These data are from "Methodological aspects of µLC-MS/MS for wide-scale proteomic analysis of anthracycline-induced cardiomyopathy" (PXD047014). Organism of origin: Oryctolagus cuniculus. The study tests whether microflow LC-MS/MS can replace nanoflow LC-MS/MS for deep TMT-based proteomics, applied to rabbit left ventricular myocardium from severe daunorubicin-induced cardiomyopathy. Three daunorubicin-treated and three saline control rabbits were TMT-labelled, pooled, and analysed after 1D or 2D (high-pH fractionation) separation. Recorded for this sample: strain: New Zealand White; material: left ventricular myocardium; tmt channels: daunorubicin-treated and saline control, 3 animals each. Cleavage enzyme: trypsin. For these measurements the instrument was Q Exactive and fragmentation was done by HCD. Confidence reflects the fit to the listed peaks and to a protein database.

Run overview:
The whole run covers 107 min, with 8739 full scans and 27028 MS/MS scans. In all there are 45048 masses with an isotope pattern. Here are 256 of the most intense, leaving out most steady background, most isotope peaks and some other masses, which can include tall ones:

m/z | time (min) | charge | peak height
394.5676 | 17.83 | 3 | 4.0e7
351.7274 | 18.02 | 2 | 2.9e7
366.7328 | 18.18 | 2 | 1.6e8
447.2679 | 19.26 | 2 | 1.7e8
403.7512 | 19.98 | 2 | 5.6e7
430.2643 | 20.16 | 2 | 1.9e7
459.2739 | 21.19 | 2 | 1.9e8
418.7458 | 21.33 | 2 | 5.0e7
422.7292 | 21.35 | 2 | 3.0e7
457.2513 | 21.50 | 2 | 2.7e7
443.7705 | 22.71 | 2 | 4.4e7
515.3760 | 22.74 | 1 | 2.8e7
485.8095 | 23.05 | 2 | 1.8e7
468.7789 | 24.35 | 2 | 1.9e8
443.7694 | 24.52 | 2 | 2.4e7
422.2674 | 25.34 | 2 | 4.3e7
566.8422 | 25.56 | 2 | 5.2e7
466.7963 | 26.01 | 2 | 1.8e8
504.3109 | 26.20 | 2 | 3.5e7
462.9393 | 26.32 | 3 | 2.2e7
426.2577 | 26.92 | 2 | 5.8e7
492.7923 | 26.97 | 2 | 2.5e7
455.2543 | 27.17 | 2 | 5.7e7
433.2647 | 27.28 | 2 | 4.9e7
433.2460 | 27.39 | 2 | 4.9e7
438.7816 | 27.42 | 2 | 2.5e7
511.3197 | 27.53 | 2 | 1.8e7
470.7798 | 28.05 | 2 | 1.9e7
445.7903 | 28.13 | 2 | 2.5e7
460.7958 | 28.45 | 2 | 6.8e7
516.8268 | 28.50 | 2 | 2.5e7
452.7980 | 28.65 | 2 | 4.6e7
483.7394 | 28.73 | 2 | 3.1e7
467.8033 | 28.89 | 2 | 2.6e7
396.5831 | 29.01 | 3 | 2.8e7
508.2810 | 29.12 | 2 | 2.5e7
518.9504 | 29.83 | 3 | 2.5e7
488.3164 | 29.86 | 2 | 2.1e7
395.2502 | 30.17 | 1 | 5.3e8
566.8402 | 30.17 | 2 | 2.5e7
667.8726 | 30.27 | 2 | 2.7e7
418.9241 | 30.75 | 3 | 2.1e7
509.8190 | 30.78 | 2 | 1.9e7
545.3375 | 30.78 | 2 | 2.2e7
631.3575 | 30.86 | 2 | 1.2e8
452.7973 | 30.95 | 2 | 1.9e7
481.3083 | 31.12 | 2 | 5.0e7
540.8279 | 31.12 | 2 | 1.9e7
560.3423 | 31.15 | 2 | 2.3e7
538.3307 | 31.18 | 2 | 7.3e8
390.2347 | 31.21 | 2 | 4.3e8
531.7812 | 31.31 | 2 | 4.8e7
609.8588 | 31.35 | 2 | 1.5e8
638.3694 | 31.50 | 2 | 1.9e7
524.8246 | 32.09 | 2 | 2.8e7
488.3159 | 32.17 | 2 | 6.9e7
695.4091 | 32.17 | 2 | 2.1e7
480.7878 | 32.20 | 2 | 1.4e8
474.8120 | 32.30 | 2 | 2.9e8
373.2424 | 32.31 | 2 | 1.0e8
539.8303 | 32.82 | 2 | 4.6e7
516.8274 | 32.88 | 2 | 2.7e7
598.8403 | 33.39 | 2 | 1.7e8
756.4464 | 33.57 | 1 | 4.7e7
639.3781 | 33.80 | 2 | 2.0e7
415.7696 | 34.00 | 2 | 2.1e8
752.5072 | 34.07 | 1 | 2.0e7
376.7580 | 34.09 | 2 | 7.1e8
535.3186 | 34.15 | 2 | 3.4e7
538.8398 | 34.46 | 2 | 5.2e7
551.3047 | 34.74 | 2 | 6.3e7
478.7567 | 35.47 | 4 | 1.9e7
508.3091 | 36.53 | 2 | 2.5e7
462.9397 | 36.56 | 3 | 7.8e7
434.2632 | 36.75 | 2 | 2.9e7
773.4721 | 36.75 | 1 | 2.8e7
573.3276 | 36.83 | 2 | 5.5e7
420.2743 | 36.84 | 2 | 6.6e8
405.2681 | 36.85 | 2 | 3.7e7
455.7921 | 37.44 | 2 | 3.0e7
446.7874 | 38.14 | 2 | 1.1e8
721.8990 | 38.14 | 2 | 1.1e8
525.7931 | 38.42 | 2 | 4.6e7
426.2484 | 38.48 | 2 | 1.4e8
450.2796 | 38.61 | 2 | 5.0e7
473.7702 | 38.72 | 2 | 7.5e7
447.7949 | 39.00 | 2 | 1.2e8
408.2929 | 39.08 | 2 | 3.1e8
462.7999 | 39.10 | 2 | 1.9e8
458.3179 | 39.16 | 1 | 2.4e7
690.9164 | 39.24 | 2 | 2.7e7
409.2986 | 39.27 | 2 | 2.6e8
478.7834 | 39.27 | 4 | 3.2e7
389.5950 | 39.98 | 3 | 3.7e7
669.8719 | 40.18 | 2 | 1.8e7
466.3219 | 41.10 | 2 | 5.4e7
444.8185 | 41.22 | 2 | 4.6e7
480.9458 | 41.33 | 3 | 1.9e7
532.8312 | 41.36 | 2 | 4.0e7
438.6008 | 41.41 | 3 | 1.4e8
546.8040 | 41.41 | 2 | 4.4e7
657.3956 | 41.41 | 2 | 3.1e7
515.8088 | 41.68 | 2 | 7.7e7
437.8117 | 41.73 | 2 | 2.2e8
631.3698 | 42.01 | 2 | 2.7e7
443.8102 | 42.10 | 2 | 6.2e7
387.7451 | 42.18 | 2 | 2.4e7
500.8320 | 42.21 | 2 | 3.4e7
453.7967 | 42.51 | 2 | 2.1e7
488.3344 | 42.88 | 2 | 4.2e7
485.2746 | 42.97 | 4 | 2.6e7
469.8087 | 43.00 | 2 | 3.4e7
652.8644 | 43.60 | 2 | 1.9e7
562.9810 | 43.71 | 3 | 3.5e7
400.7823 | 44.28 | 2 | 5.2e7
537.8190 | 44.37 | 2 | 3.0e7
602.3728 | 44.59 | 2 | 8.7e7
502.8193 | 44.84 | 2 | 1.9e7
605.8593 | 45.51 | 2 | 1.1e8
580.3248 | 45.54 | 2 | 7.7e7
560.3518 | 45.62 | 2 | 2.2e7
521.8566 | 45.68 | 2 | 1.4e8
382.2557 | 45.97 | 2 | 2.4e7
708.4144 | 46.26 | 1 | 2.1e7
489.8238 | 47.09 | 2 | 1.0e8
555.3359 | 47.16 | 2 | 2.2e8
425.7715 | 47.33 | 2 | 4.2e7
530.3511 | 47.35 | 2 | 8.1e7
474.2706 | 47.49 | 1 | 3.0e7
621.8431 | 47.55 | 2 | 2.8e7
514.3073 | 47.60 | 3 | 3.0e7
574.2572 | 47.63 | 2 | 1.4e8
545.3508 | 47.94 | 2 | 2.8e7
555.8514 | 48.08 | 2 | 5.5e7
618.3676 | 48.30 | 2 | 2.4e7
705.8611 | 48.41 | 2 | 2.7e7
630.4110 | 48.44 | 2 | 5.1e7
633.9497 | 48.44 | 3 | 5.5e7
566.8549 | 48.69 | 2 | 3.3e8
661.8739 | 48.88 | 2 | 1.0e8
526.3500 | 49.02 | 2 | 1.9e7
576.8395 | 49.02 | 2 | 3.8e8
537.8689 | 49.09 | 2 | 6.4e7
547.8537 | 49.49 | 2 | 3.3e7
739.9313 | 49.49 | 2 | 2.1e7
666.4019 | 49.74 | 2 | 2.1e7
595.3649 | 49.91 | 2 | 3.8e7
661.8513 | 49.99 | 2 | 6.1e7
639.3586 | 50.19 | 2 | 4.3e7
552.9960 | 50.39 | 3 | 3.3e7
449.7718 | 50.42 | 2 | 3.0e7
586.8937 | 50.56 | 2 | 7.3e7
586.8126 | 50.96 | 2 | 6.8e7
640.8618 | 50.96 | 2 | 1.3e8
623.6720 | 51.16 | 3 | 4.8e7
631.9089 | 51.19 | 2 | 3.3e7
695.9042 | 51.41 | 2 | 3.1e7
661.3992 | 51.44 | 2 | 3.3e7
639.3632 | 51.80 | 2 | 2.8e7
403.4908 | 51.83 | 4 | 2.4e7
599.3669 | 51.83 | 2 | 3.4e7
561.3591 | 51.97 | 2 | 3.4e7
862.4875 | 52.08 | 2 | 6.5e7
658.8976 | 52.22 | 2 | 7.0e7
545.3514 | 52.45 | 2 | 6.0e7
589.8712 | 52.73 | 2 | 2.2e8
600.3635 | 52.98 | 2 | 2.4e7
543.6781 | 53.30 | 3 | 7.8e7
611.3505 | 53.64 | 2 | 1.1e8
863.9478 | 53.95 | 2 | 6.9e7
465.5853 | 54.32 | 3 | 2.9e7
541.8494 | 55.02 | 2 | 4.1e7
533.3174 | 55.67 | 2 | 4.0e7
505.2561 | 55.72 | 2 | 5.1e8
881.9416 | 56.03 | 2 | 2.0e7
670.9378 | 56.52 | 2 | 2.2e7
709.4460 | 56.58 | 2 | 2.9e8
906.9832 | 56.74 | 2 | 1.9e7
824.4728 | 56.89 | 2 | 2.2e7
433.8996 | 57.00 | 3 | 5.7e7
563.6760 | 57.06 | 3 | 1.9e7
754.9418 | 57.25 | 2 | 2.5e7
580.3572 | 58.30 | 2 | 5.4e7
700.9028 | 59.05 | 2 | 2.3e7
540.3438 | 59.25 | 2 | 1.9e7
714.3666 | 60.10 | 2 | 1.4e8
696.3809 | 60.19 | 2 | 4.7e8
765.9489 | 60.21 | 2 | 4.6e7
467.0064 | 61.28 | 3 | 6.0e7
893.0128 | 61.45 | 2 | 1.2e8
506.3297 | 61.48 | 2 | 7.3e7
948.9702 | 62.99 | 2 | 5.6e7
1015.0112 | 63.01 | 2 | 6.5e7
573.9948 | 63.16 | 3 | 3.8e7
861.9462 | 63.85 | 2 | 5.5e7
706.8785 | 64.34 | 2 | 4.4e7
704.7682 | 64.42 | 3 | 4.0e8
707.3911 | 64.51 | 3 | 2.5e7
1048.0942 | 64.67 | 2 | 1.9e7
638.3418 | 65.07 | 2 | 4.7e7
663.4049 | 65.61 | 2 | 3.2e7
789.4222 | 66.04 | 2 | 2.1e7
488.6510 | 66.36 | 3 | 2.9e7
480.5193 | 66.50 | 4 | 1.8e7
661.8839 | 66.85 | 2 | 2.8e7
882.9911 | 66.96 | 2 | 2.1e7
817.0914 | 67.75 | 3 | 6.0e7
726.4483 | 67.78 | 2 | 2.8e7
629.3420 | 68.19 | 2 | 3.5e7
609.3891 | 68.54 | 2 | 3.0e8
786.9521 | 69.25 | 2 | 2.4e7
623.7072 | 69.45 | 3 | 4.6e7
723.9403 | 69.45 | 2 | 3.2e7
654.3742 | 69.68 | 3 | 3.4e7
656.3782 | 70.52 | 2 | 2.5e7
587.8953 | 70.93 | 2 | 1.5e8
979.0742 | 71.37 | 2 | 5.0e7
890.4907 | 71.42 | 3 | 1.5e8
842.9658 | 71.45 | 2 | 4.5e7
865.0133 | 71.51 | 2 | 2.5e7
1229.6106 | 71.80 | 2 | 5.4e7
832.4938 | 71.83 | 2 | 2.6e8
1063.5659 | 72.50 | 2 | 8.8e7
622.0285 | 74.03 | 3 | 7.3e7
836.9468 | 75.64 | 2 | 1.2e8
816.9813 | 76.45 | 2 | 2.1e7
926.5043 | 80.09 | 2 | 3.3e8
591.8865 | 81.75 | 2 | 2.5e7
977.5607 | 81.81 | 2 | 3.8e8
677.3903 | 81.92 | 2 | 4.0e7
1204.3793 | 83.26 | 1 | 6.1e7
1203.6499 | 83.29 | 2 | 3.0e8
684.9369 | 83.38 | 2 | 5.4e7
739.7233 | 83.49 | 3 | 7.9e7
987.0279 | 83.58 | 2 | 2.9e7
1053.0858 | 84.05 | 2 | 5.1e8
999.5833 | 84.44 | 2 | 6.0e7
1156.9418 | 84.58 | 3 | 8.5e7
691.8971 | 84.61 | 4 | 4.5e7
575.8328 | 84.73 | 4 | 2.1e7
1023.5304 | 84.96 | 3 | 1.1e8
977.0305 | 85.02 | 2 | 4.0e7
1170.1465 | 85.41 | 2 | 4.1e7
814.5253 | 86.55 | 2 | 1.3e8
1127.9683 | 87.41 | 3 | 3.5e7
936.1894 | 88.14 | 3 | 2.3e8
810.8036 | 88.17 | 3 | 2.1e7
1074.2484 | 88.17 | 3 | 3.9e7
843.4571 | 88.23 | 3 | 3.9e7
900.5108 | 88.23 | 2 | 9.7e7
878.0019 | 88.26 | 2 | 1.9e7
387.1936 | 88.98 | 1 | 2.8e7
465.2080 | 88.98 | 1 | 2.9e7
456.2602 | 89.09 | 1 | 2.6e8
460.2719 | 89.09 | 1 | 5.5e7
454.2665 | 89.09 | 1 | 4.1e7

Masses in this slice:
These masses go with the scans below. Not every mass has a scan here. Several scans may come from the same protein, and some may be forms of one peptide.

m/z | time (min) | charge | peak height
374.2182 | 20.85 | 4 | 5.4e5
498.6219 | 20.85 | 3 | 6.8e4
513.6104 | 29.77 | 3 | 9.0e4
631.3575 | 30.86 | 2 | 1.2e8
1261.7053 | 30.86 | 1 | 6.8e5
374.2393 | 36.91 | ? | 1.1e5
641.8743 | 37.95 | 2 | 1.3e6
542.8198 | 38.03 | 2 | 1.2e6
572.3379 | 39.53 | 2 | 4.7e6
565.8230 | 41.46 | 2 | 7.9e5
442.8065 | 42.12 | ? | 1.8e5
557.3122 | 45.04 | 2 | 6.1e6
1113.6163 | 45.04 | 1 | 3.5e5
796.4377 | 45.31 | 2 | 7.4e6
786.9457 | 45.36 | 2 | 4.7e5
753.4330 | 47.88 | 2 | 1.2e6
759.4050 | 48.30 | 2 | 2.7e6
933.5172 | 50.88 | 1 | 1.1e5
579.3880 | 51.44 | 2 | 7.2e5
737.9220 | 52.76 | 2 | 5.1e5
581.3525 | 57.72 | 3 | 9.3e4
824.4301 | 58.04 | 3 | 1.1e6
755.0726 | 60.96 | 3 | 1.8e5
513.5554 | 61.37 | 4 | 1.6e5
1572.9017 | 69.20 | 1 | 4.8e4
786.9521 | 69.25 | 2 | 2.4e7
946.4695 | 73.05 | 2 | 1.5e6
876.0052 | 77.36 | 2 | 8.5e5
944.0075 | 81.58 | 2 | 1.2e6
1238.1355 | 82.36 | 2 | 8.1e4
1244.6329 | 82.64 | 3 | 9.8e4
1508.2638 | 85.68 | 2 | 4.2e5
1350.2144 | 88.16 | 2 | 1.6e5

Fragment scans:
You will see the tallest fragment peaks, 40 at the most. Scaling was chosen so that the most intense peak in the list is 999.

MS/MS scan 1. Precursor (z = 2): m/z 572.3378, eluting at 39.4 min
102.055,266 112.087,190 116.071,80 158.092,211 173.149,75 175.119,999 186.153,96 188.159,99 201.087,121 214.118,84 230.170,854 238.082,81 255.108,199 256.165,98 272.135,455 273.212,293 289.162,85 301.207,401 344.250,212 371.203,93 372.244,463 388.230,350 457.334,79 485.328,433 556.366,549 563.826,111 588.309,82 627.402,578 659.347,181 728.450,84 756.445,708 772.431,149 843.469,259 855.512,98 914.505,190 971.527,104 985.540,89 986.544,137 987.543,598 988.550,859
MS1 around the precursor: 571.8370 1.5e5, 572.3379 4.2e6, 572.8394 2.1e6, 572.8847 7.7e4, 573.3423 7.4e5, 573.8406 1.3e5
Peptide matches:
1) [+229.1629]-AALAAEVNR, confident, 99%
Peak labels:
102.055 imm E
112.087 imm R-NH3
158.092 y1-NH3
175.119 y1
201.087 int. AE
214.118 int. VN
230.170 intact tag
256.165 int. ALA
272.135 y2-NH3
273.212 a1
289.162 y2
301.207 b1
344.250 a2
371.203 y3-NH3
372.244 b2
388.230 y3
457.334 a3
485.328 b3
556.366 b4
563.826 precursor-NH3²⁺
588.309 y5
627.402 b5
659.347 y6
728.450 a6
756.445 b6
772.431 y7
843.469 y8
855.512 b7

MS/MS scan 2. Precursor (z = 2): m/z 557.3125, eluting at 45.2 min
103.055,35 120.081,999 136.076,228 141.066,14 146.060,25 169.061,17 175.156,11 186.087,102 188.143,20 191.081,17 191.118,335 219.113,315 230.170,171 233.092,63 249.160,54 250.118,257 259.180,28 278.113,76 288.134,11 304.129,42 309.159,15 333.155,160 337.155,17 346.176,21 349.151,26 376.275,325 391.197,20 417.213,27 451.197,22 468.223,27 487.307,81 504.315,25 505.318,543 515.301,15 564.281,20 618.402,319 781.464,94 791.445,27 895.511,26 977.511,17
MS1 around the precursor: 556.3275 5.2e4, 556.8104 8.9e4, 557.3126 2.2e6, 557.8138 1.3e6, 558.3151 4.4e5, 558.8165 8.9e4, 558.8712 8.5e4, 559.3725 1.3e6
Peptide matches:
1) FANYIEK[+229.1629], confident, 98%
Peak labels:
120.081 imm F
136.076 imm Y
186.087 int. AN
191.118 a2
219.113 b2
230.170 intact tag
250.118 int. NY-CO
278.113 int. NY
333.155 b3
349.151 int. ANY
376.275 y1
391.197 int. NYI
487.307 y2-H2O
505.318 y2
618.402 y3
781.464 y4
895.511 y5

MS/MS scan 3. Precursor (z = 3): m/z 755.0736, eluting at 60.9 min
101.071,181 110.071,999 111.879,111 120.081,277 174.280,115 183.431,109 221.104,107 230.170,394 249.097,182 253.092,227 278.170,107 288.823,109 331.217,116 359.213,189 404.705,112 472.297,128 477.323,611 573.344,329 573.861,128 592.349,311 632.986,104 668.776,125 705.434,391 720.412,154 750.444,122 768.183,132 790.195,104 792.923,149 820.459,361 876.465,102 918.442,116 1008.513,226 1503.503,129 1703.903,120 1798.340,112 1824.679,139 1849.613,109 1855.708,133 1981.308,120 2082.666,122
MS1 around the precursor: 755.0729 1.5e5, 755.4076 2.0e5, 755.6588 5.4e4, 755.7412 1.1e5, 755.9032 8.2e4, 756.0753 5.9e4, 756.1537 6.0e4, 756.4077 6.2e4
Peptide matches:
1) [+229.1629]-ELTFSSNIGQHDLDTK[+229.1629], confident, 99%
Peak labels:
101.071 imm Q
110.071 imm H
120.081 imm F
230.170 intact tag
253.092 int. HD
331.217 a1
359.213 b1
472.297 b2
477.323 y2
573.344 b3
592.349 y3
705.434 y4
720.412 b4
820.459 y5
876.465 b6-H2O
1008.513 b7

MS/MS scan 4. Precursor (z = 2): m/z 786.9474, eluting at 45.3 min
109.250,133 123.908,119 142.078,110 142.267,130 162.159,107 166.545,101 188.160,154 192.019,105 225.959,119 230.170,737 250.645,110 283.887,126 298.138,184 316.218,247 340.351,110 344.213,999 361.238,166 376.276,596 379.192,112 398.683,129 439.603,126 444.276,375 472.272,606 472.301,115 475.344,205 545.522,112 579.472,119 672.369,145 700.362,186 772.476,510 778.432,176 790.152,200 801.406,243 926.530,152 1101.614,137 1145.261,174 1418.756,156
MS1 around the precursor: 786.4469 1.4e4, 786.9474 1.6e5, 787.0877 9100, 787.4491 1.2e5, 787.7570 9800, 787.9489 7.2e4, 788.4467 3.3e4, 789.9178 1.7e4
Peptide matches:
1) [+229.1629]-NQPMTPEAVK[+229.1629], confident, 99%
Peak labels:
230.170 intact tag
298.138 int. PEA
316.218 a1
344.213 b1
376.276 y1
444.276 a2
472.272 b2
475.344 y2
672.369 a4
700.362 b4
772.476 y5
778.432 precursor-NH3²⁺
801.406 b5
1101.614 y8

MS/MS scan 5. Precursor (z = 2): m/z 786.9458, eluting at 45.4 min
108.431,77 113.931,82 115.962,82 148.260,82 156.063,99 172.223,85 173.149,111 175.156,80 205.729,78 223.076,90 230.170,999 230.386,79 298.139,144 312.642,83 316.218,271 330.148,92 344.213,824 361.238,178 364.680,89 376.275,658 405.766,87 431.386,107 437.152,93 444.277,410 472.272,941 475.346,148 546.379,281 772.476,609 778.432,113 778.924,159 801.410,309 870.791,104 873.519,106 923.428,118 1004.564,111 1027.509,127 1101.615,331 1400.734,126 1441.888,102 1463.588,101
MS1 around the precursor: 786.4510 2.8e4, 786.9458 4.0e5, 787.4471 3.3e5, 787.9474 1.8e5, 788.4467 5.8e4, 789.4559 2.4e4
Same precursor as scan 4 and at about the same time. Recurring here: scan 4's b1, b2, b5, y1, y2, y5 and y8.
Peptide matches:
1) [+229.1629]-NQPMTPEAVK[+229.1629], confident, 99%
Peak labels:
230.170 intact tag
298.139 int. PEA
316.218 a1
330.148 int. PMT
344.213 b1
376.275 y1
444.277 a2
472.272 b2
475.346 y2
546.379 y3
772.476 y5
778.432 precursor-NH3²⁺
801.410 b5
873.519 y6
1004.564 y7
1027.509 b7
1101.615 y8

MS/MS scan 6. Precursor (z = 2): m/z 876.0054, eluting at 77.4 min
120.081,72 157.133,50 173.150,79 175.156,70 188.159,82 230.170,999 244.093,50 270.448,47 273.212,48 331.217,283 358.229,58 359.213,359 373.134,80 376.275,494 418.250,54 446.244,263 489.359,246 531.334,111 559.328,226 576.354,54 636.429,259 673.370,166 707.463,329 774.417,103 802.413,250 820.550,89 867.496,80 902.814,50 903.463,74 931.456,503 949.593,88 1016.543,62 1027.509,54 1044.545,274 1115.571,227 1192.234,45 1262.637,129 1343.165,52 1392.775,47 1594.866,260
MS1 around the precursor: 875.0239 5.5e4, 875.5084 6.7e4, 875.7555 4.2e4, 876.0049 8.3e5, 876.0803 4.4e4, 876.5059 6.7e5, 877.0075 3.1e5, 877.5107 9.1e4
Peptide matches:
1) [+229.1629]-ESLNEEIAFLK[+229.1629], confident, 99%
Peak labels:
120.081 imm F
230.170 intact tag
244.093 int. NE
331.217 a1
359.213 b1
373.134 int. NEE
376.275 y1
418.250 a2
446.244 b2
489.359 y2
531.334 a3
559.328 b3
636.429 y3
673.370 b4
707.463 y4
774.417 a5
802.413 b5
820.550 y5
867.496 precursor-NH3²⁺
903.463 a6
931.456 b6
949.593 y6
1016.543 a7
1027.509 b7-NH3
1044.545 b7
1115.571 b8
1262.637 b9

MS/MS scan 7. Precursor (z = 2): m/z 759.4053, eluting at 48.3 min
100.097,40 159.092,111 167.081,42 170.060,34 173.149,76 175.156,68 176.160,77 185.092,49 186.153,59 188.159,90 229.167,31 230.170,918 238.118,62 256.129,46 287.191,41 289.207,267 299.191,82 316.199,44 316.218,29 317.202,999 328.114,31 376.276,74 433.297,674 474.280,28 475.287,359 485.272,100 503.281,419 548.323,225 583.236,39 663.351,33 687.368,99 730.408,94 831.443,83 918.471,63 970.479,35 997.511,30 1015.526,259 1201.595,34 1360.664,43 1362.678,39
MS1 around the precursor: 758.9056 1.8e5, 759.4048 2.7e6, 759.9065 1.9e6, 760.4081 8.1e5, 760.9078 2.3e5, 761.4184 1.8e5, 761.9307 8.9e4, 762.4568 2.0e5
Peptide matches:
1) [+229.1629]-SWPSAPDDGK[+229.1629], confident, 99%
Peak labels:
159.092 imm W
167.081 int. PS-H2O
185.092 int. PS
230.170 intact tag
238.118 int. PSA-H2O
256.129 int. PSA
289.207 a1
317.202 b1
328.114 int. PDD
376.276 y1
433.297 y2
475.287 a2
485.272 b2-H2O
503.281 b2
548.323 y3
583.236 int. PSAPDD
663.351 y4
687.368 b4
831.443 y6
918.471 y7
970.479 b7
997.511 y8-H2O
1015.526 y8
1201.595 y9

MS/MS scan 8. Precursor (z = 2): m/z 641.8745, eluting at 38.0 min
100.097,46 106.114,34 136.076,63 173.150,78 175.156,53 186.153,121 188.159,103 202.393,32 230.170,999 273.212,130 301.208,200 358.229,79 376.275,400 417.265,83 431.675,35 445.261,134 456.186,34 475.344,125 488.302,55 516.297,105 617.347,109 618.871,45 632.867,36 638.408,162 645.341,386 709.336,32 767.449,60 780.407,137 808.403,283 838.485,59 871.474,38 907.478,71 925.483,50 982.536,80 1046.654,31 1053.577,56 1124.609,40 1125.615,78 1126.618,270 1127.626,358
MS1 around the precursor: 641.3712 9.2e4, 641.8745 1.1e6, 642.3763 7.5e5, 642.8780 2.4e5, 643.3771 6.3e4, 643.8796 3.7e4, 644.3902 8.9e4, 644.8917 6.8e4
Peptide matches:
1) [+229.1629]-AGSAEYVK[+229.1629], confident, 99%
Peak labels:
136.076 imm Y
230.170 intact tag
273.212 a1
301.208 b1
358.229 b2
376.275 y1
417.265 a3
445.261 b3
475.344 y2
488.302 a4
516.297 b4
617.347 a5
632.867 precursor-H2O²⁺
638.408 y3
645.341 b5
767.449 y4
780.407 a6
808.403 b6
838.485 y5
907.478 b7
982.536 y7

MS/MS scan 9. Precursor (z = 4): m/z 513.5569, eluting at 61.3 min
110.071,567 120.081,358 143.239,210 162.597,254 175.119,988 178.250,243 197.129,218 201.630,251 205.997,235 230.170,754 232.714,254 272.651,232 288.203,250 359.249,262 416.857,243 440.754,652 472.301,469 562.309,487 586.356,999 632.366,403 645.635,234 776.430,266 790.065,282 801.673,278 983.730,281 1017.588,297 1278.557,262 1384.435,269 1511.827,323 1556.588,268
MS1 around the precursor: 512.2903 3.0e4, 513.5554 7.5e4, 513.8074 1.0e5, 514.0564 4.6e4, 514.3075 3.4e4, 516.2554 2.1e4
Peptide matches: not identified

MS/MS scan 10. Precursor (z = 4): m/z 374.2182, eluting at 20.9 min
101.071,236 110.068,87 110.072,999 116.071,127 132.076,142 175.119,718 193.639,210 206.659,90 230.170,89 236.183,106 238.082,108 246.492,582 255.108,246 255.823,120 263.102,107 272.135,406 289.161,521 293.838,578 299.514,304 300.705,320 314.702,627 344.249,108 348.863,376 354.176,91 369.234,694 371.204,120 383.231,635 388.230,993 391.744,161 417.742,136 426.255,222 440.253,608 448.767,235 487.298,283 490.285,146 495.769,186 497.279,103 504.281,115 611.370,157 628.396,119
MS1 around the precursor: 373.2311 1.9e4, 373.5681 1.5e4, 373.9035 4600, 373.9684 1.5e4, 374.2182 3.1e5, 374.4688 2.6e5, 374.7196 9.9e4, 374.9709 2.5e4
Peptide matches:
1) [+229.1629]-RIEHNQVVNR, confident, 99%
Peak labels:
101.071 imm Q
110.072 imm H
175.119 y1
193.639 b1²⁺
230.170 intact tag
255.823 b4³⁺
272.135 y2-NH3
289.161 y2
293.838 b5³⁺
314.702 b3²⁺
371.204 y3-NH3
383.231 b4²⁺
388.230 y3
440.253 b5²⁺
487.298 y4
495.769 b6-NH3²⁺
504.281 b6²⁺
611.370 b3-NH3
628.396 b3

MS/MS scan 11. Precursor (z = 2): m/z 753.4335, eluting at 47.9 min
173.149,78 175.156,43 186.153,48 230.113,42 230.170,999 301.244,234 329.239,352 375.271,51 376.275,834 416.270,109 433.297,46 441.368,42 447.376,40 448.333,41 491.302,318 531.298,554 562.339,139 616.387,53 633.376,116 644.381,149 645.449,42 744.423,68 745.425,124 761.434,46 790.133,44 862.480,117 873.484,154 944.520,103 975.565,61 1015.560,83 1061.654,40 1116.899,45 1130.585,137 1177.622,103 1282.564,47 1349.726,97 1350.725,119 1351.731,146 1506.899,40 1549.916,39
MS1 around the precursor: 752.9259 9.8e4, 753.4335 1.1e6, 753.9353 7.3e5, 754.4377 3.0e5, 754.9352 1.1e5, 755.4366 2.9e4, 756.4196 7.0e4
Peptide matches:
1) [+229.1629]-VSDLTQAAN[+0.9840]K[+229.1629], confident, 99%
Peak labels:
230.113 int. TQ
230.170 intact tag
301.244 a1
329.239 b1
376.275 y1
416.270 b2
491.302 y2
531.298 b3
562.339 y3
616.387 a4
633.376 y4
644.381 b4
744.423 precursor-H2O²⁺
745.425 b5
761.434 y5
862.480 y6
873.484 b6
944.520 b7
975.565 y7
1015.560 b8
1130.585 b9
1177.622 y9

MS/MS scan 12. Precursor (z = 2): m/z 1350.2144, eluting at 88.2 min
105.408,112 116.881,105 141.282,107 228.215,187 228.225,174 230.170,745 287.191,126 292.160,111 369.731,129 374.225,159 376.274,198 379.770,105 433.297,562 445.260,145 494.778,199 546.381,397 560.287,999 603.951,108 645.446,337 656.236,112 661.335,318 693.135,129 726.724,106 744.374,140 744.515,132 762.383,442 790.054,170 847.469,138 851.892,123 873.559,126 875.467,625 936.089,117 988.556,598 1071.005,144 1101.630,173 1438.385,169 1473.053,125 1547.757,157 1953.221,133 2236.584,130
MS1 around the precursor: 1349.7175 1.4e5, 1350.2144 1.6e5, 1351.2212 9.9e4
Peptide matches:
1) [+229.1629]-GSADTTIIISDEDFMEVVLGK[+229.1629] via the M+1 peak, confident, 99%
Peak labels:
230.170 intact tag
287.191 b1
374.225 b2
376.274 y1
433.297 y2
445.260 b3
546.381 y3
560.287 b4
645.446 y4
661.335 b5
744.374 b6-H2O
744.515 y5
762.383 b6
847.469 a7
873.559 y6
875.467 b7
988.556 b8
1101.630 b9
1547.757 b13

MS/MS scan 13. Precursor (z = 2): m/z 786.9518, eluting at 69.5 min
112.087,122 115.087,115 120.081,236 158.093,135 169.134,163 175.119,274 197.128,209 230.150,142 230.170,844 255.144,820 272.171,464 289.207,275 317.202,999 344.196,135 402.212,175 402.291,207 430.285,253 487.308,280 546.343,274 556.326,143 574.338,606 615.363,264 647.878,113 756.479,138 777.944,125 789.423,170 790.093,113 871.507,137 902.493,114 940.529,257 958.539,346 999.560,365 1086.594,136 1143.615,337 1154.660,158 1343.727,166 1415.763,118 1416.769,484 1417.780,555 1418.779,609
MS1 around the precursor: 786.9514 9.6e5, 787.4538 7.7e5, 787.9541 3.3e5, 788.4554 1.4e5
Peptide matches:
1) [+229.1629]-SLGSPLSSPVFPR, confident, 99%
Peak labels:
112.087 imm R-NH3
120.081 imm F
158.093 y1-NH3
169.134 int. PV-CO
175.119 y1
197.128 int. PV
230.170 intact tag
255.144 y2-NH3
272.171 y2
289.207 a1
317.202 b1
344.196 int. PVF
402.212 y3-NH3
402.291 a2
430.285 b2
487.308 b3
546.343 a4
556.326 b4-H2O
574.338 b4
615.363 y5
777.944 precursor-H2O²⁺
789.423 y7
871.507 b7
940.529 b8-H2O
958.539 b8
999.560 y9
1086.594 y10
1143.615 y11
1154.660 b10

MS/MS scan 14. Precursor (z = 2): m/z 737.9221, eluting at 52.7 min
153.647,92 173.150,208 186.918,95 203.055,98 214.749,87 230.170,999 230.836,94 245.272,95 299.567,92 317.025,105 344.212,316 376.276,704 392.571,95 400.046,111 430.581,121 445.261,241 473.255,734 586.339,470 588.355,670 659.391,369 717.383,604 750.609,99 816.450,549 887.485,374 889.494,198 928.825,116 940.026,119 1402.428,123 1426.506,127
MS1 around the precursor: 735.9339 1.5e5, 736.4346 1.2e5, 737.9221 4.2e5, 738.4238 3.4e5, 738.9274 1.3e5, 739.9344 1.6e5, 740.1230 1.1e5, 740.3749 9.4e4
Peptide matches:
1) [+229.1629]-NEIMVAPDK[+229.1629], confident, 99%
Peak labels:
230.170 intact tag
344.212 b1
376.276 y1
473.255 b2
586.339 b3
588.355 y3
659.391 y4
717.383 b4
816.450 b5
887.485 b6
889.494 y6

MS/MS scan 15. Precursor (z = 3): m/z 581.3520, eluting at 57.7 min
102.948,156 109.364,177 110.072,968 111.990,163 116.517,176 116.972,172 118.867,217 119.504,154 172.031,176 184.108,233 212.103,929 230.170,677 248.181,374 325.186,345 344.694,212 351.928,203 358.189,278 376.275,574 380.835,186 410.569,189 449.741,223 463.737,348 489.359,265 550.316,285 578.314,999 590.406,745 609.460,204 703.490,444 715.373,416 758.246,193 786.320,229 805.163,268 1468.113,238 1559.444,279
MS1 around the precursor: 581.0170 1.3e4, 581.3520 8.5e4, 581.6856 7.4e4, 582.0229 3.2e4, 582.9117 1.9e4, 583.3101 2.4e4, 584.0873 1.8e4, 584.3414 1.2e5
Peptide matches:
1) [+229.1629]-YGQHPNIITLK[+229.1629], confident, 99%
Peak labels:
110.072 imm H
184.108 int. PN-CO
212.103 int. PN
230.170 intact tag
325.186 int. PNI
358.189 b4²⁺
376.275 y1
463.737 b6²⁺
489.359 y2
550.316 a3
578.314 b3
590.406 y3
703.490 y4
715.373 b4

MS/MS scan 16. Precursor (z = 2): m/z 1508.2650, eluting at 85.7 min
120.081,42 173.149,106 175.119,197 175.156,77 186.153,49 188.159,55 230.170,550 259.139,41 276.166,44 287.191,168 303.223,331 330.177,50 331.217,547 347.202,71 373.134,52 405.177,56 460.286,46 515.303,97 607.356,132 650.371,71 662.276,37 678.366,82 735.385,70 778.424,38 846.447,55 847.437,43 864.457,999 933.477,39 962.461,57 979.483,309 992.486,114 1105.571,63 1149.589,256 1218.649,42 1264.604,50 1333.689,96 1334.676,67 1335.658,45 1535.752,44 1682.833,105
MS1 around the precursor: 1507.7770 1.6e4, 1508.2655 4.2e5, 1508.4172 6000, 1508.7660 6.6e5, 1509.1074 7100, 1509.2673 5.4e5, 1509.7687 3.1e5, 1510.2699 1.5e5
Peptide matches:
1) [+229.1629]-TPSYGAGELLDFSLADAVN[+0.9840]QEFLATR, confident, 99%
Peak labels:
120.081 imm F
175.119 y1
230.170 intact tag
259.139 y2-NH3
276.166 y2
303.223 a1
330.177 y3-NH3
331.217 b1
347.202 y3
373.134 int. N[+0.9840]QE
405.177 int. QEF
460.286 y4
515.303 b3
607.356 y5
650.371 a4
678.366 b4
735.385 b5
846.447 y7-H2O
847.437 y7-NH3
864.457 y7
962.461 y8-NH3
979.483 y8
992.486 b8
1105.571 b9
1149.589 y10
1218.649 b10
1264.604 y11
1333.689 b11
1335.658 y12
1682.833 y15

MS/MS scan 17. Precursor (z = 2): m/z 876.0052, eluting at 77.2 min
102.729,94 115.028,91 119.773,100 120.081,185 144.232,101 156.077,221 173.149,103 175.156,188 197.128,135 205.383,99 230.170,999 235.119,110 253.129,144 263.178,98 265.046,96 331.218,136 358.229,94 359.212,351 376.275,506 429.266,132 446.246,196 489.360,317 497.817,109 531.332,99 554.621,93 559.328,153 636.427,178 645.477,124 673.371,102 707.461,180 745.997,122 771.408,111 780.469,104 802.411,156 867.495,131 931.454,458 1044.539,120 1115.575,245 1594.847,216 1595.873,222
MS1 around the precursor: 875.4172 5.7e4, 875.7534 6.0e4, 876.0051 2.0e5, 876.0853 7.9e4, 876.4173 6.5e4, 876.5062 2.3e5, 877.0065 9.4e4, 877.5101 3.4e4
The same precursor as scan 6 and at about the same time. Shared peaks include that scan's b5, b6, b7, b8, y1, y2, y3 and y4.
Peptide matches:
1) [+229.1629]-ESLNEEIAFLK[+229.1629], confident, 99%
Peak labels:
120.081 imm F
230.170 intact tag
331.218 a1
359.212 b1
376.275 y1
446.246 b2
489.360 y2
531.332 a3
559.328 b3
636.427 y3
673.371 b4
707.461 y4
802.411 b5
867.495 precursor-NH3²⁺
931.454 b6
1044.539 b7
1115.575 b8

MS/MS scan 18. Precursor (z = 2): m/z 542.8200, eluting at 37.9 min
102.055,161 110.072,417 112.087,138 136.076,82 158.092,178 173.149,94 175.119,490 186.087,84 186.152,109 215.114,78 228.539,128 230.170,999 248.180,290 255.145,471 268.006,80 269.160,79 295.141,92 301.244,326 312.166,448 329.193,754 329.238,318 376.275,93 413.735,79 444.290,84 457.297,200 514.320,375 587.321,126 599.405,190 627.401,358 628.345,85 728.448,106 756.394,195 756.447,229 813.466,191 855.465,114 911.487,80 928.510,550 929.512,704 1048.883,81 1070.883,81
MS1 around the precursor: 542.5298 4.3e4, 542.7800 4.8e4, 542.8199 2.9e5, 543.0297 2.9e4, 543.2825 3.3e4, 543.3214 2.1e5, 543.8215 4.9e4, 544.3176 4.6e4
Peptide matches:
1) [+229.1629]-VQGLEGPR, confident, 99%
Peak labels:
102.055 imm E
112.087 imm R-NH3
158.092 y1-NH3
175.119 y1
186.087 int. QG
230.170 intact tag
255.145 y2-NH3
301.244 a1
312.166 y3-NH3
329.193 y3
329.238 b1
457.297 b2
514.320 b3
599.405 a4
627.401 b4
628.345 y6
728.448 a5
756.394 y7
756.447 b5
813.466 b6

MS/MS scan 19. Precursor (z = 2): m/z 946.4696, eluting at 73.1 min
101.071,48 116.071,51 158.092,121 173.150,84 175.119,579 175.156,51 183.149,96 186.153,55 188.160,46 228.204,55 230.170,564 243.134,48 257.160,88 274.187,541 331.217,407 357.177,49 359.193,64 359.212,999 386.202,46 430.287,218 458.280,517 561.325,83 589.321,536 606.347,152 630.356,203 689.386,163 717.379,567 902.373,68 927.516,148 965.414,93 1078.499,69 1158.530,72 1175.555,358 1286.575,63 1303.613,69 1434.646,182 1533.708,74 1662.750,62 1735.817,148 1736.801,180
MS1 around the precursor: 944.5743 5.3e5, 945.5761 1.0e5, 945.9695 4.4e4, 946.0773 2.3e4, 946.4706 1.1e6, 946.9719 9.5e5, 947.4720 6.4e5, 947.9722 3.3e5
Peptide matches:
1) [+229.1629]-EVMQPLC[+45.9877]GEGGLEVR, confident, 99%
Peak labels:
101.071 imm Q
158.092 y1-NH3
175.119 y1
230.170 intact tag
243.134 int. LE
257.160 y2-NH3
274.187 y2
331.217 a1
357.177 int. EGGL
359.212 b1
386.202 y3-NH3
430.287 a2
458.280 b2
561.325 a3
589.321 b3
630.356 y6
689.386 a4
717.379 b4
927.516 b6
965.414 y9
1078.499 y10
1158.530 y11-NH3
1175.555 y11
1286.575 y12-NH3
1303.613 y12
1434.646 y13
1533.708 y14

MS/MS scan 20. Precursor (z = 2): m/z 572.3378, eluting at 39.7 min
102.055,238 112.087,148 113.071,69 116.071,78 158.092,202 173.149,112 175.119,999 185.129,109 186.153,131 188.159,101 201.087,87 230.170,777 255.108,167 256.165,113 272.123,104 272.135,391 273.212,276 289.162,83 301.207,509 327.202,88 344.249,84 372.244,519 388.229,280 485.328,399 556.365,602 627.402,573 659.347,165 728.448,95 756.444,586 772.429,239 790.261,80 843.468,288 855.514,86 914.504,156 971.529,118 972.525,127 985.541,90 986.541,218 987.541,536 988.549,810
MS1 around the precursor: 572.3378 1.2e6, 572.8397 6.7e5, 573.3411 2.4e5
The same precursor as scan 1 and at about the same time. Shared peaks include that scan's b6, b7, y1, y2, y3, y6, y7 and y8.
Peptide matches:
1) [+229.1629]-AALAAEVNR, confident, 99%
Peak labels:
102.055 imm E
112.087 imm R-NH3
158.092 y1-NH3
175.119 y1
185.129 int. AL
201.087 int. AE
230.170 intact tag
256.165 int. ALA
272.123 int. AAE
272.135 y2-NH3
273.212 a1
289.162 y2
301.207 b1
327.202 int. ALAA
344.249 a2
372.244 b2
388.229 y3
485.328 b3
556.365 b4
627.402 b5
659.347 y6
728.448 a6
756.444 b6
772.429 y7
843.468 y8
855.514 b7

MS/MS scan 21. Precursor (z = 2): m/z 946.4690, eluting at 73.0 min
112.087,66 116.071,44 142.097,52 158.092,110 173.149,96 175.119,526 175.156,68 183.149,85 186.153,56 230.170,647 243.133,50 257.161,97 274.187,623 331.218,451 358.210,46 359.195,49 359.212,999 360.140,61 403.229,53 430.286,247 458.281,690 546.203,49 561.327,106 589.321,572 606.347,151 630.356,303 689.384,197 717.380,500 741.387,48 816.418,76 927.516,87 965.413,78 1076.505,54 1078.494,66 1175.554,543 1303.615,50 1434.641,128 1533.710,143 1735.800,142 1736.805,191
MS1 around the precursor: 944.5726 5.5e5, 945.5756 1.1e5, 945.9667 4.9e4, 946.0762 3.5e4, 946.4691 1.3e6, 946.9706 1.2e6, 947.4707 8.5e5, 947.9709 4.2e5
The same precursor as scan 19 and at about the same time. Shared peaks include scan 19's y2, y6, y9, y10, y11, y12, y13 and y14.
Peptide matches:
1) [+229.1629]-EVMQPLC[+45.9877]GEGGLEVR, confident, 99%
Peak labels:
112.087 imm R-NH3
158.092 y1-NH3
175.119 y1
230.170 intact tag
243.133 int. LE
257.161 y2-NH3
274.187 y2
331.218 a1
359.212 b1
360.140 int. PLC[+45.9877]
403.229 y3
430.286 a2
458.281 b2
546.203 int. PLC[+45.9877]GE
561.327 a3
589.321 b3
630.356 y6
689.384 a4
717.380 b4
741.387 y7-H2O
816.418 y8
927.516 b6
965.413 y9
1076.505 b7
1078.494 y10
1175.554 y11
1303.615 y12
1434.641 y13
1533.710 y14

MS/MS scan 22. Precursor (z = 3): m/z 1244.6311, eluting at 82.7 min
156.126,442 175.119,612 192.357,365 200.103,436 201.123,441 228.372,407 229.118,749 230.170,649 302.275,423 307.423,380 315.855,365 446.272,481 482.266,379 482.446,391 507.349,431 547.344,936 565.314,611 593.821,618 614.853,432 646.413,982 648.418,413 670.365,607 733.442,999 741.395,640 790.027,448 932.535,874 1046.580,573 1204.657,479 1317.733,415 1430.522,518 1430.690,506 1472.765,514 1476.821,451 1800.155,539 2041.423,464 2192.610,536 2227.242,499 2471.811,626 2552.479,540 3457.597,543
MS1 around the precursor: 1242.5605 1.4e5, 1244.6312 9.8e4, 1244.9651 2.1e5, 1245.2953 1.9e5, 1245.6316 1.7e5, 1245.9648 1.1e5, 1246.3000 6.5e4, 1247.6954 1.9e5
Peptide matches:
1) [+229.1629]-VAFVSAQNTGIVEVEEGEVNGQELC[+45.9877]IASHSIAR, fairly confident, 90%
Peak labels:
175.119 y1
200.103 int. AQ
201.123 int. SI
229.118 int. VE
230.170 intact tag
446.272 y4
547.344 b3
565.314 y5-H2O
646.413 b4
670.365 y6
733.442 b5
741.395 y7
932.535 b7
1046.580 b8
1204.657 b10
1317.733 b11
1430.690 y13

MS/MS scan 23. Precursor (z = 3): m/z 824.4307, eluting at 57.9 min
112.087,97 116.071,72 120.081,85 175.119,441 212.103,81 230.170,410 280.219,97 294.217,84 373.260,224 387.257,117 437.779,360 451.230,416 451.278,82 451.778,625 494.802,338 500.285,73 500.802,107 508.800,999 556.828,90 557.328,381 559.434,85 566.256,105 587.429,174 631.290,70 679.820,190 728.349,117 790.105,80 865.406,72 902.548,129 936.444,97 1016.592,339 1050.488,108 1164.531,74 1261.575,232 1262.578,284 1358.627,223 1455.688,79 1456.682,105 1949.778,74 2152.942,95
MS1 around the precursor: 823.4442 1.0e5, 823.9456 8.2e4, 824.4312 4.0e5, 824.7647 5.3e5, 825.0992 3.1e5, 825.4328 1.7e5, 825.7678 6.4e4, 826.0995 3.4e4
Peptide matches:
1) [+229.1629]-K[+229.1629]WENPPPNNAGLEDFER, confident, 99%
Peak labels:
112.087 imm R-NH3
120.081 imm F
175.119 y1
212.103 int. NP
230.170 intact tag
294.217 b1²⁺
387.257 b2²⁺
451.230 y3
451.778 b3²⁺
500.285 b4-NH3²⁺
508.800 b4²⁺
557.328 b5²⁺
559.434 a1
566.256 y4
587.429 b1
631.290 y11²⁺
679.820 y12²⁺
728.349 y13²⁺
865.406 y7
902.548 b3
936.444 y8
1016.592 b4
1050.488 y9
1164.531 y10
1261.575 y11
1262.578 y11 13C
1358.627 y12
1455.688 y13
1456.682 y13 13C

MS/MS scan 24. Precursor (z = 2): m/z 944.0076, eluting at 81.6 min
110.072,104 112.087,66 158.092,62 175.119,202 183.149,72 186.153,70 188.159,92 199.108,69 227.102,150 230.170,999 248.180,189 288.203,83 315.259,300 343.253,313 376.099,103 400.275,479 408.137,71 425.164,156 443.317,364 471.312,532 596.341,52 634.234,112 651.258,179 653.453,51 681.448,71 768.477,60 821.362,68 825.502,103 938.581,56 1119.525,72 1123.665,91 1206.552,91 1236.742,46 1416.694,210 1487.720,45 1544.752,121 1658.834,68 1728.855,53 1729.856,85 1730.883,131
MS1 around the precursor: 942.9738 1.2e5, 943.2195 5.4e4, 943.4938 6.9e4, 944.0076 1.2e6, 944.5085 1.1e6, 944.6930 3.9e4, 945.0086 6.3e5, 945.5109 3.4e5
Peptide matches:
1) [+229.1629]-LGAPLSGLQGLPEC[+45.9877]TR, confident, 99%
Peak labels:
112.087 imm R-NH3
158.092 y1-NH3
175.119 y1
199.108 int. PE-CO
227.102 int. PE
230.170 intact tag
315.259 a1
343.253 b1
376.099 int. PEC[+45.9877]
400.275 b2
408.137 y3-NH3
425.164 y3
443.317 a3
471.312 b3
596.341 int. PLSGLQ
634.234 y5-NH3
651.258 y5
653.453 a5
681.448 b5
768.477 b6
821.362 y7
825.502 b7
938.581 b8
1119.525 y10
1123.665 b10
1206.552 y11
1236.742 b11
1416.694 y13
1487.720 y14
1544.752 y15

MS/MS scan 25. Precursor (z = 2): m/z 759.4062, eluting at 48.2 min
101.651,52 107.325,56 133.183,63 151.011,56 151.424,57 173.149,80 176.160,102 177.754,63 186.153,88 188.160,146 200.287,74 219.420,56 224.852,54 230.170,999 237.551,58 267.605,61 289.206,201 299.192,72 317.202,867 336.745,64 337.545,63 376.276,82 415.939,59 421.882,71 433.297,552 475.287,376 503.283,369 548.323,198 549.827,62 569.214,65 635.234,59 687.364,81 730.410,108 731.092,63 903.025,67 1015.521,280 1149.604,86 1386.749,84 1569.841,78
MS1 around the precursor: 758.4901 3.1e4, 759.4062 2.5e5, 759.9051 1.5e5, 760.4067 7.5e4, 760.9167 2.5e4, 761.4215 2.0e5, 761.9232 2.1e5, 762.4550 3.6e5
The same precursor as scan 7 and at about the same time. Shared peaks include that scan's b1, b2, b4, y1, y2, y3 and y8.
Peptide matches:
1) [+229.1629]-SWPSAPDDGK[+229.1629], confident, 99%
Peak labels:
230.170 intact tag
289.206 a1
317.202 b1
376.276 y1
433.297 y2
475.287 a2
503.283 b2
548.323 y3
687.364 b4
1015.521 y8

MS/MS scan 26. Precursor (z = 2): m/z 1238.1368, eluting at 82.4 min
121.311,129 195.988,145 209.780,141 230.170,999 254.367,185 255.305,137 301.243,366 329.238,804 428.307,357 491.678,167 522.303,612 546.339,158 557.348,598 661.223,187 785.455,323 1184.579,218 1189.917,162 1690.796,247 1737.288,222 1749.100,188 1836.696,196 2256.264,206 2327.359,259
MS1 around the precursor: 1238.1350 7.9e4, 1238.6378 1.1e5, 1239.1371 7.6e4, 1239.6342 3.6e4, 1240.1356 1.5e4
Peptide matches:
1) [+229.1629]-VVELDTLEYGSQFQDALYR, fairly confident, 90%
Peak labels:
230.170 intact tag
301.243 a1
329.238 b1
428.307 b2
522.303 y4
557.348 b3
785.455 b5
1184.579 y10
1690.796 y14

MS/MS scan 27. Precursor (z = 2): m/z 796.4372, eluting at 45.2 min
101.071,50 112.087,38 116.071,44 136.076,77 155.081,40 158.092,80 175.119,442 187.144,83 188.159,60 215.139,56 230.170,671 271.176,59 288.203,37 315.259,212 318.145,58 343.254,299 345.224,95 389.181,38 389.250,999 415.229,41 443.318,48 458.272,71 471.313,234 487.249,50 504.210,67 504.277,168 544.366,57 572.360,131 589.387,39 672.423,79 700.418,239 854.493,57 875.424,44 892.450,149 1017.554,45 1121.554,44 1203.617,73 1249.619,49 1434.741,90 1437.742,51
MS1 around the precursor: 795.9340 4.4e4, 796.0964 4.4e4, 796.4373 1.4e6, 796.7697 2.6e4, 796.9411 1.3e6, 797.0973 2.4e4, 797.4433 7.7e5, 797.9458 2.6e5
Peptide matches:
1) [+229.1629]-IQTQPGYAN[+0.9840]TLR, confident, 99%
Peak labels:
101.071 imm Q
112.087 imm R-NH3
136.076 imm Y
155.081 int. PG
158.092 y1-NH3
175.119 y1
187.144 int. TL-CO
215.139 int. TL
230.170 intact tag
271.176 y2-NH3
288.203 y2
315.259 a1
318.145 int. PGY
343.254 b1
389.181 int. PGYA
389.250 y3
443.318 a2
471.313 b2
487.249 y4-NH3
504.210 int. PGYAN[+0.9840]
504.277 y4
544.366 a3
572.360 b3
672.423 a4
700.418 b4
854.493 b6
875.424 y8-NH3
892.450 y8
1017.554 b7
1121.554 y10
1203.617 b9
1249.619 y11

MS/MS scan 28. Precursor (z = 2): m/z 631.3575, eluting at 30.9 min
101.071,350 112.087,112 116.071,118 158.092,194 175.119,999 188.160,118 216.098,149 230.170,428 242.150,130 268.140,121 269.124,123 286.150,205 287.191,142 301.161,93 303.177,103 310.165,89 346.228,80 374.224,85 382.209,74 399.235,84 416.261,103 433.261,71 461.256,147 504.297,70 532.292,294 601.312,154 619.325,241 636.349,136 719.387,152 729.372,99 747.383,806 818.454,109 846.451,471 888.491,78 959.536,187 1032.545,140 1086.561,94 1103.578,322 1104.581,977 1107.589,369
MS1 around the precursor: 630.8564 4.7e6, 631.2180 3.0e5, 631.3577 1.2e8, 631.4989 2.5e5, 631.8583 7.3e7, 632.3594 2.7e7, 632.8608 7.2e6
Peptide matches:
1) [+229.1629]-GSSASQVLQR, confident, 99%
Peak labels:
101.071 imm Q
112.087 imm R-NH3
158.092 y1-NH3
175.119 y1
216.098 int. SQ
230.170 intact tag
242.150 int. LQ
286.150 y2-NH3
287.191 b1
303.177 y2
346.228 a2
374.224 b2
399.235 y3-NH3
416.261 y3
433.261 a3
461.256 b3
504.297 a4
532.292 b4
601.312 b5-H2O
619.325 b5
719.387 a6
729.372 b6-H2O
747.383 b6
818.454 a7
846.451 b7
888.491 y8
959.536 b8

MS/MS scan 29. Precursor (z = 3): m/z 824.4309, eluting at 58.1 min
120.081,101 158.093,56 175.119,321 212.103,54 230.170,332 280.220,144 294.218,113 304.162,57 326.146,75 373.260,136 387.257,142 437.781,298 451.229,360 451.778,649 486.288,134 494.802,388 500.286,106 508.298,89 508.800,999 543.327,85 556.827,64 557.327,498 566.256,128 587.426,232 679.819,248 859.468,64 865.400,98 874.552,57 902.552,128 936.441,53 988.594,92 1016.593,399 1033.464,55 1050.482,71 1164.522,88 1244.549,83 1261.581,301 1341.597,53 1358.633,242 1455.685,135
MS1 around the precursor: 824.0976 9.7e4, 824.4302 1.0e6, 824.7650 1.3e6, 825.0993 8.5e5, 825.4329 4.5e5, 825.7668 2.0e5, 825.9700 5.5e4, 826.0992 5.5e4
The same precursor as scan 23 and at about the same time. Recurring here: scan 23's y7, y8, y9, y10, y11, y12, y12²⁺ and y13.
Peptide matches:
1) [+229.1629]-K[+229.1629]WENPPPNNAGLEDFER, confident, 99%
Peak labels:
120.081 imm F
158.093 y1-NH3
175.119 y1
212.103 int. NP
230.170 intact tag
294.218 b1²⁺
304.162 y2
326.146 int. PNN
387.257 b2²⁺
451.229 y3
451.778 b3²⁺
500.286 b4-NH3²⁺
508.800 b4²⁺
557.327 b5²⁺
566.256 y4
587.426 b1
679.819 y12²⁺
865.400 y7
874.552 a3
902.552 b3
936.441 y8
988.594 a4
1016.593 b4
1033.464 y9-NH3
1050.482 y9
1164.522 y10
1244.549 y11-NH3
1261.581 y11
1341.597 y12-NH3
1358.633 y12
1455.685 y13

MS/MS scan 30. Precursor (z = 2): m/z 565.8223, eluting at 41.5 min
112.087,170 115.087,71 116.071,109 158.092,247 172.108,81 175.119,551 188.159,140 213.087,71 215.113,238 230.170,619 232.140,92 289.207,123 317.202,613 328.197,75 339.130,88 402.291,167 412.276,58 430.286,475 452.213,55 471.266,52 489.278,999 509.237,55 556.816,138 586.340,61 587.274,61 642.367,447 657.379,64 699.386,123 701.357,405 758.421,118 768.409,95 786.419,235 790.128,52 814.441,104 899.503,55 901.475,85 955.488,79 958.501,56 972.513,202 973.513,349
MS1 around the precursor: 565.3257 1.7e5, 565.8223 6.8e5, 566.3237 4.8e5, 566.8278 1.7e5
Peptide matches:
1) [+229.1629]-SLPDGSLGR, confident, 99%
Peak labels:
112.087 imm R-NH3
158.092 y1-NH3
175.119 y1
213.087 int. PD
215.113 y2-NH3
230.170 intact tag
232.140 y2
289.207 a1
317.202 b1
328.197 y3-NH3
402.291 a2
412.276 b2-H2O
430.286 b2
471.266 y5-H2O
489.278 y5
556.816 precursor-H2O²⁺
587.274 y6-NH3
642.367 b4
699.386 b5
701.357 y7
758.421 a6
768.409 b6-H2O
786.419 b6
814.441 y8
899.503 b7

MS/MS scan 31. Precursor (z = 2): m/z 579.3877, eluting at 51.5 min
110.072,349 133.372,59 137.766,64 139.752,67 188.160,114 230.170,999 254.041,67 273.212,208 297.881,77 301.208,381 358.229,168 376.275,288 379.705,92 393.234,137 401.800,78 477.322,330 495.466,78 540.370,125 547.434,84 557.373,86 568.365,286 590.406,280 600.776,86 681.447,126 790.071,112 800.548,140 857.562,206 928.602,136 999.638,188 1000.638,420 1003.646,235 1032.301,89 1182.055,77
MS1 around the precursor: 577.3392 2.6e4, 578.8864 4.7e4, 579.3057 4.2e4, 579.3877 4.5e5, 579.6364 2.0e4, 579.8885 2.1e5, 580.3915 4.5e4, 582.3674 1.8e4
Peptide matches:
1) [+229.1629]-AGPILTK[+229.1629], leaning, 75%
Peak labels:
230.170 intact tag
273.212 a1
301.208 b1
358.229 b2
376.275 y1
477.322 y2
540.370 a4
568.365 b4
590.406 y3
681.447 b5
800.548 y5
857.562 y6

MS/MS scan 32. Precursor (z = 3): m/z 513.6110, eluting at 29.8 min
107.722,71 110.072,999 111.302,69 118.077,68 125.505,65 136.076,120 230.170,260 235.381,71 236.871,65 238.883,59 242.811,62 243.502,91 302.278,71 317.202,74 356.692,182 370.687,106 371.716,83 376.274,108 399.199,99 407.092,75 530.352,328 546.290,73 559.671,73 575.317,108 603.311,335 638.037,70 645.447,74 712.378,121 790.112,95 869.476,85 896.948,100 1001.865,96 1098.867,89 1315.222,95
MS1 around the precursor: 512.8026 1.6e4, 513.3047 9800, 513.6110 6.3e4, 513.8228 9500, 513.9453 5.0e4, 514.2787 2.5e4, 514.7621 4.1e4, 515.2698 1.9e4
Peptide matches:
1) [+229.1629]-GMAGGHGPDGPK[+229.1629], confident, 99%
Peak labels:
110.072 imm H
230.170 intact tag
370.687 b6²⁺
371.716 y5²⁺
376.274 y1
399.199 b7²⁺
530.352 y3
546.290 b4
575.317 a5
603.311 b5

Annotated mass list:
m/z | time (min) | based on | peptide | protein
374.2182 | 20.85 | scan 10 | [+229.1629]-RIEHNQVVNR | TMPO
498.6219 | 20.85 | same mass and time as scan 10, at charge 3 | [+229.1629]-RIEHNQVVNR | TMPO
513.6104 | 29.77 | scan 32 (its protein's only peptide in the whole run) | [+229.1629]-GMAGGHGPDGPK[+229.1629] | COL5A2 (rests on one peptide)
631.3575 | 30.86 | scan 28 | [+229.1629]-GSSASQVLQR | SLC25A3
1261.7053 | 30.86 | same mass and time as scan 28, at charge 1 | [+229.1629]-GSSASQVLQR | SLC25A3
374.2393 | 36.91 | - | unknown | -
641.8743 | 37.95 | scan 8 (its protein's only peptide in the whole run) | [+229.1629]-AGSAEYVK[+229.1629] | Milk fat globule EGF and factor V/VIII domain containing (G1T521) (rests on one peptide)
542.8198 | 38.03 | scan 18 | [+229.1629]-VQGLEGPR | NES
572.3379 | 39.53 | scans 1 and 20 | [+229.1629]-AALAAEVNR | DES
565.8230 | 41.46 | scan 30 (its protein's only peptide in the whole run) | [+229.1629]-SLPDGSLGR | COQ4 (rests on one peptide)
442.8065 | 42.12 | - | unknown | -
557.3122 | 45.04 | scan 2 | FANYIEK[+229.1629] | DES
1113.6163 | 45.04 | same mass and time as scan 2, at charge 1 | FANYIEK[+229.1629] | DES
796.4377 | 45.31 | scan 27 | [+229.1629]-IQTQPGYAN[+0.9840]TLR | SLC25A3
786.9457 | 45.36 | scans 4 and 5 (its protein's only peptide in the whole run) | [+229.1629]-NQPMTPEAVK[+229.1629] | HSD17B4 (rests on one peptide)
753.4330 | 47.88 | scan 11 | [+229.1629]-VSDLTQAAN[+0.9840]K[+229.1629] | DES
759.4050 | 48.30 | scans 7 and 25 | [+229.1629]-SWPSAPDDGK[+229.1629] | PDLIM4
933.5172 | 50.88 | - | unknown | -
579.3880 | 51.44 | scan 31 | [+229.1629]-AGPILTK[+229.1629] (uncertain) | MTIF3, if the peptide is right
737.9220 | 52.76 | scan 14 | [+229.1629]-NEIMVAPDK[+229.1629] | DYNLRB1
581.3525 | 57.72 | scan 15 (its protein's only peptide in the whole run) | [+229.1629]-YGQHPNIITLK[+229.1629] | RPS6KA3 (rests on one peptide)
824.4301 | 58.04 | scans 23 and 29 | [+229.1629]-K[+229.1629]WENPPPNNAGLEDFER | PRKACB
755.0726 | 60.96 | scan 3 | [+229.1629]-ELTFSSNIGQHDLDTK[+229.1629] | MTIF3
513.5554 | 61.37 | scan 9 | unknown | -
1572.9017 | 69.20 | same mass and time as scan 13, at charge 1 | [+229.1629]-SLGSPLSSPVFPR | DES
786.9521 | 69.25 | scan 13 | [+229.1629]-SLGSPLSSPVFPR | DES
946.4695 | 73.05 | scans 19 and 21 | [+229.1629]-EVMQPLC[+45.9877]GEGGLEVR | NES
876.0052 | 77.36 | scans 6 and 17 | [+229.1629]-ESLNEEIAFLK[+229.1629] | DES
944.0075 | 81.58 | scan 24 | [+229.1629]-LGAPLSGLQGLPEC[+45.9877]TR | PDLIM4
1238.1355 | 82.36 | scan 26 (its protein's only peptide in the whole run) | [+229.1629]-VVELDTLEYGSQFQDALYR | GLRX2 (rests on one peptide)
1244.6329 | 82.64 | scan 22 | [+229.1629]-VAFVSAQNTGIVEVEEGEVNGQELC[+45.9877]IASHSIAR | THAP4
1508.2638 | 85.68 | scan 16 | [+229.1629]-TPSYGAGELLDFSLADAVN[+0.9840]QEFLATR | DES
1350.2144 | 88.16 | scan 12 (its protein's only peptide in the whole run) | [+229.1629]-GSADTTIIISDEDFMEVVLGK[+229.1629] via the M+1 peak | HSD17B4 (rests on one peptide)

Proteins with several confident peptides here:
- Scans 1, 2, 6, 11, 13, 16, 17 and 20: 6 peptides of Desmin (DES, G1SEF9). These scans cover residues 69-81, 123-148, 162-168, 177-185, 273-283 and 343-352 of its 513 residues.
- Scans 4, 5 and 12: 2 peptides of Peroxisomal multifunctional enzyme type 2 (HSD17B4, G1T060). These scans cover residues 261-270 and 687-707 of its 741 residues.
- Scans 7, 24 and 25: 2 peptides of PDZ and LIM domain protein 4 (PDLIM4, B7NZK8). These scans cover residues 87-96 and 242-257 of its 330 residues.
- Scans 18, 19 and 21: 2 peptides of Nestin (NES, G1SFG7). These scans cover residues 996-1010 and 1012-1019 of its 1490 residues.
- Scans 27 and 28: 2 peptides of Solute carrier family 25 member 3 (SLC25A3, A0A5F9D9Z9). These scans cover residues 190-201 and 296-305 of its 362 residues.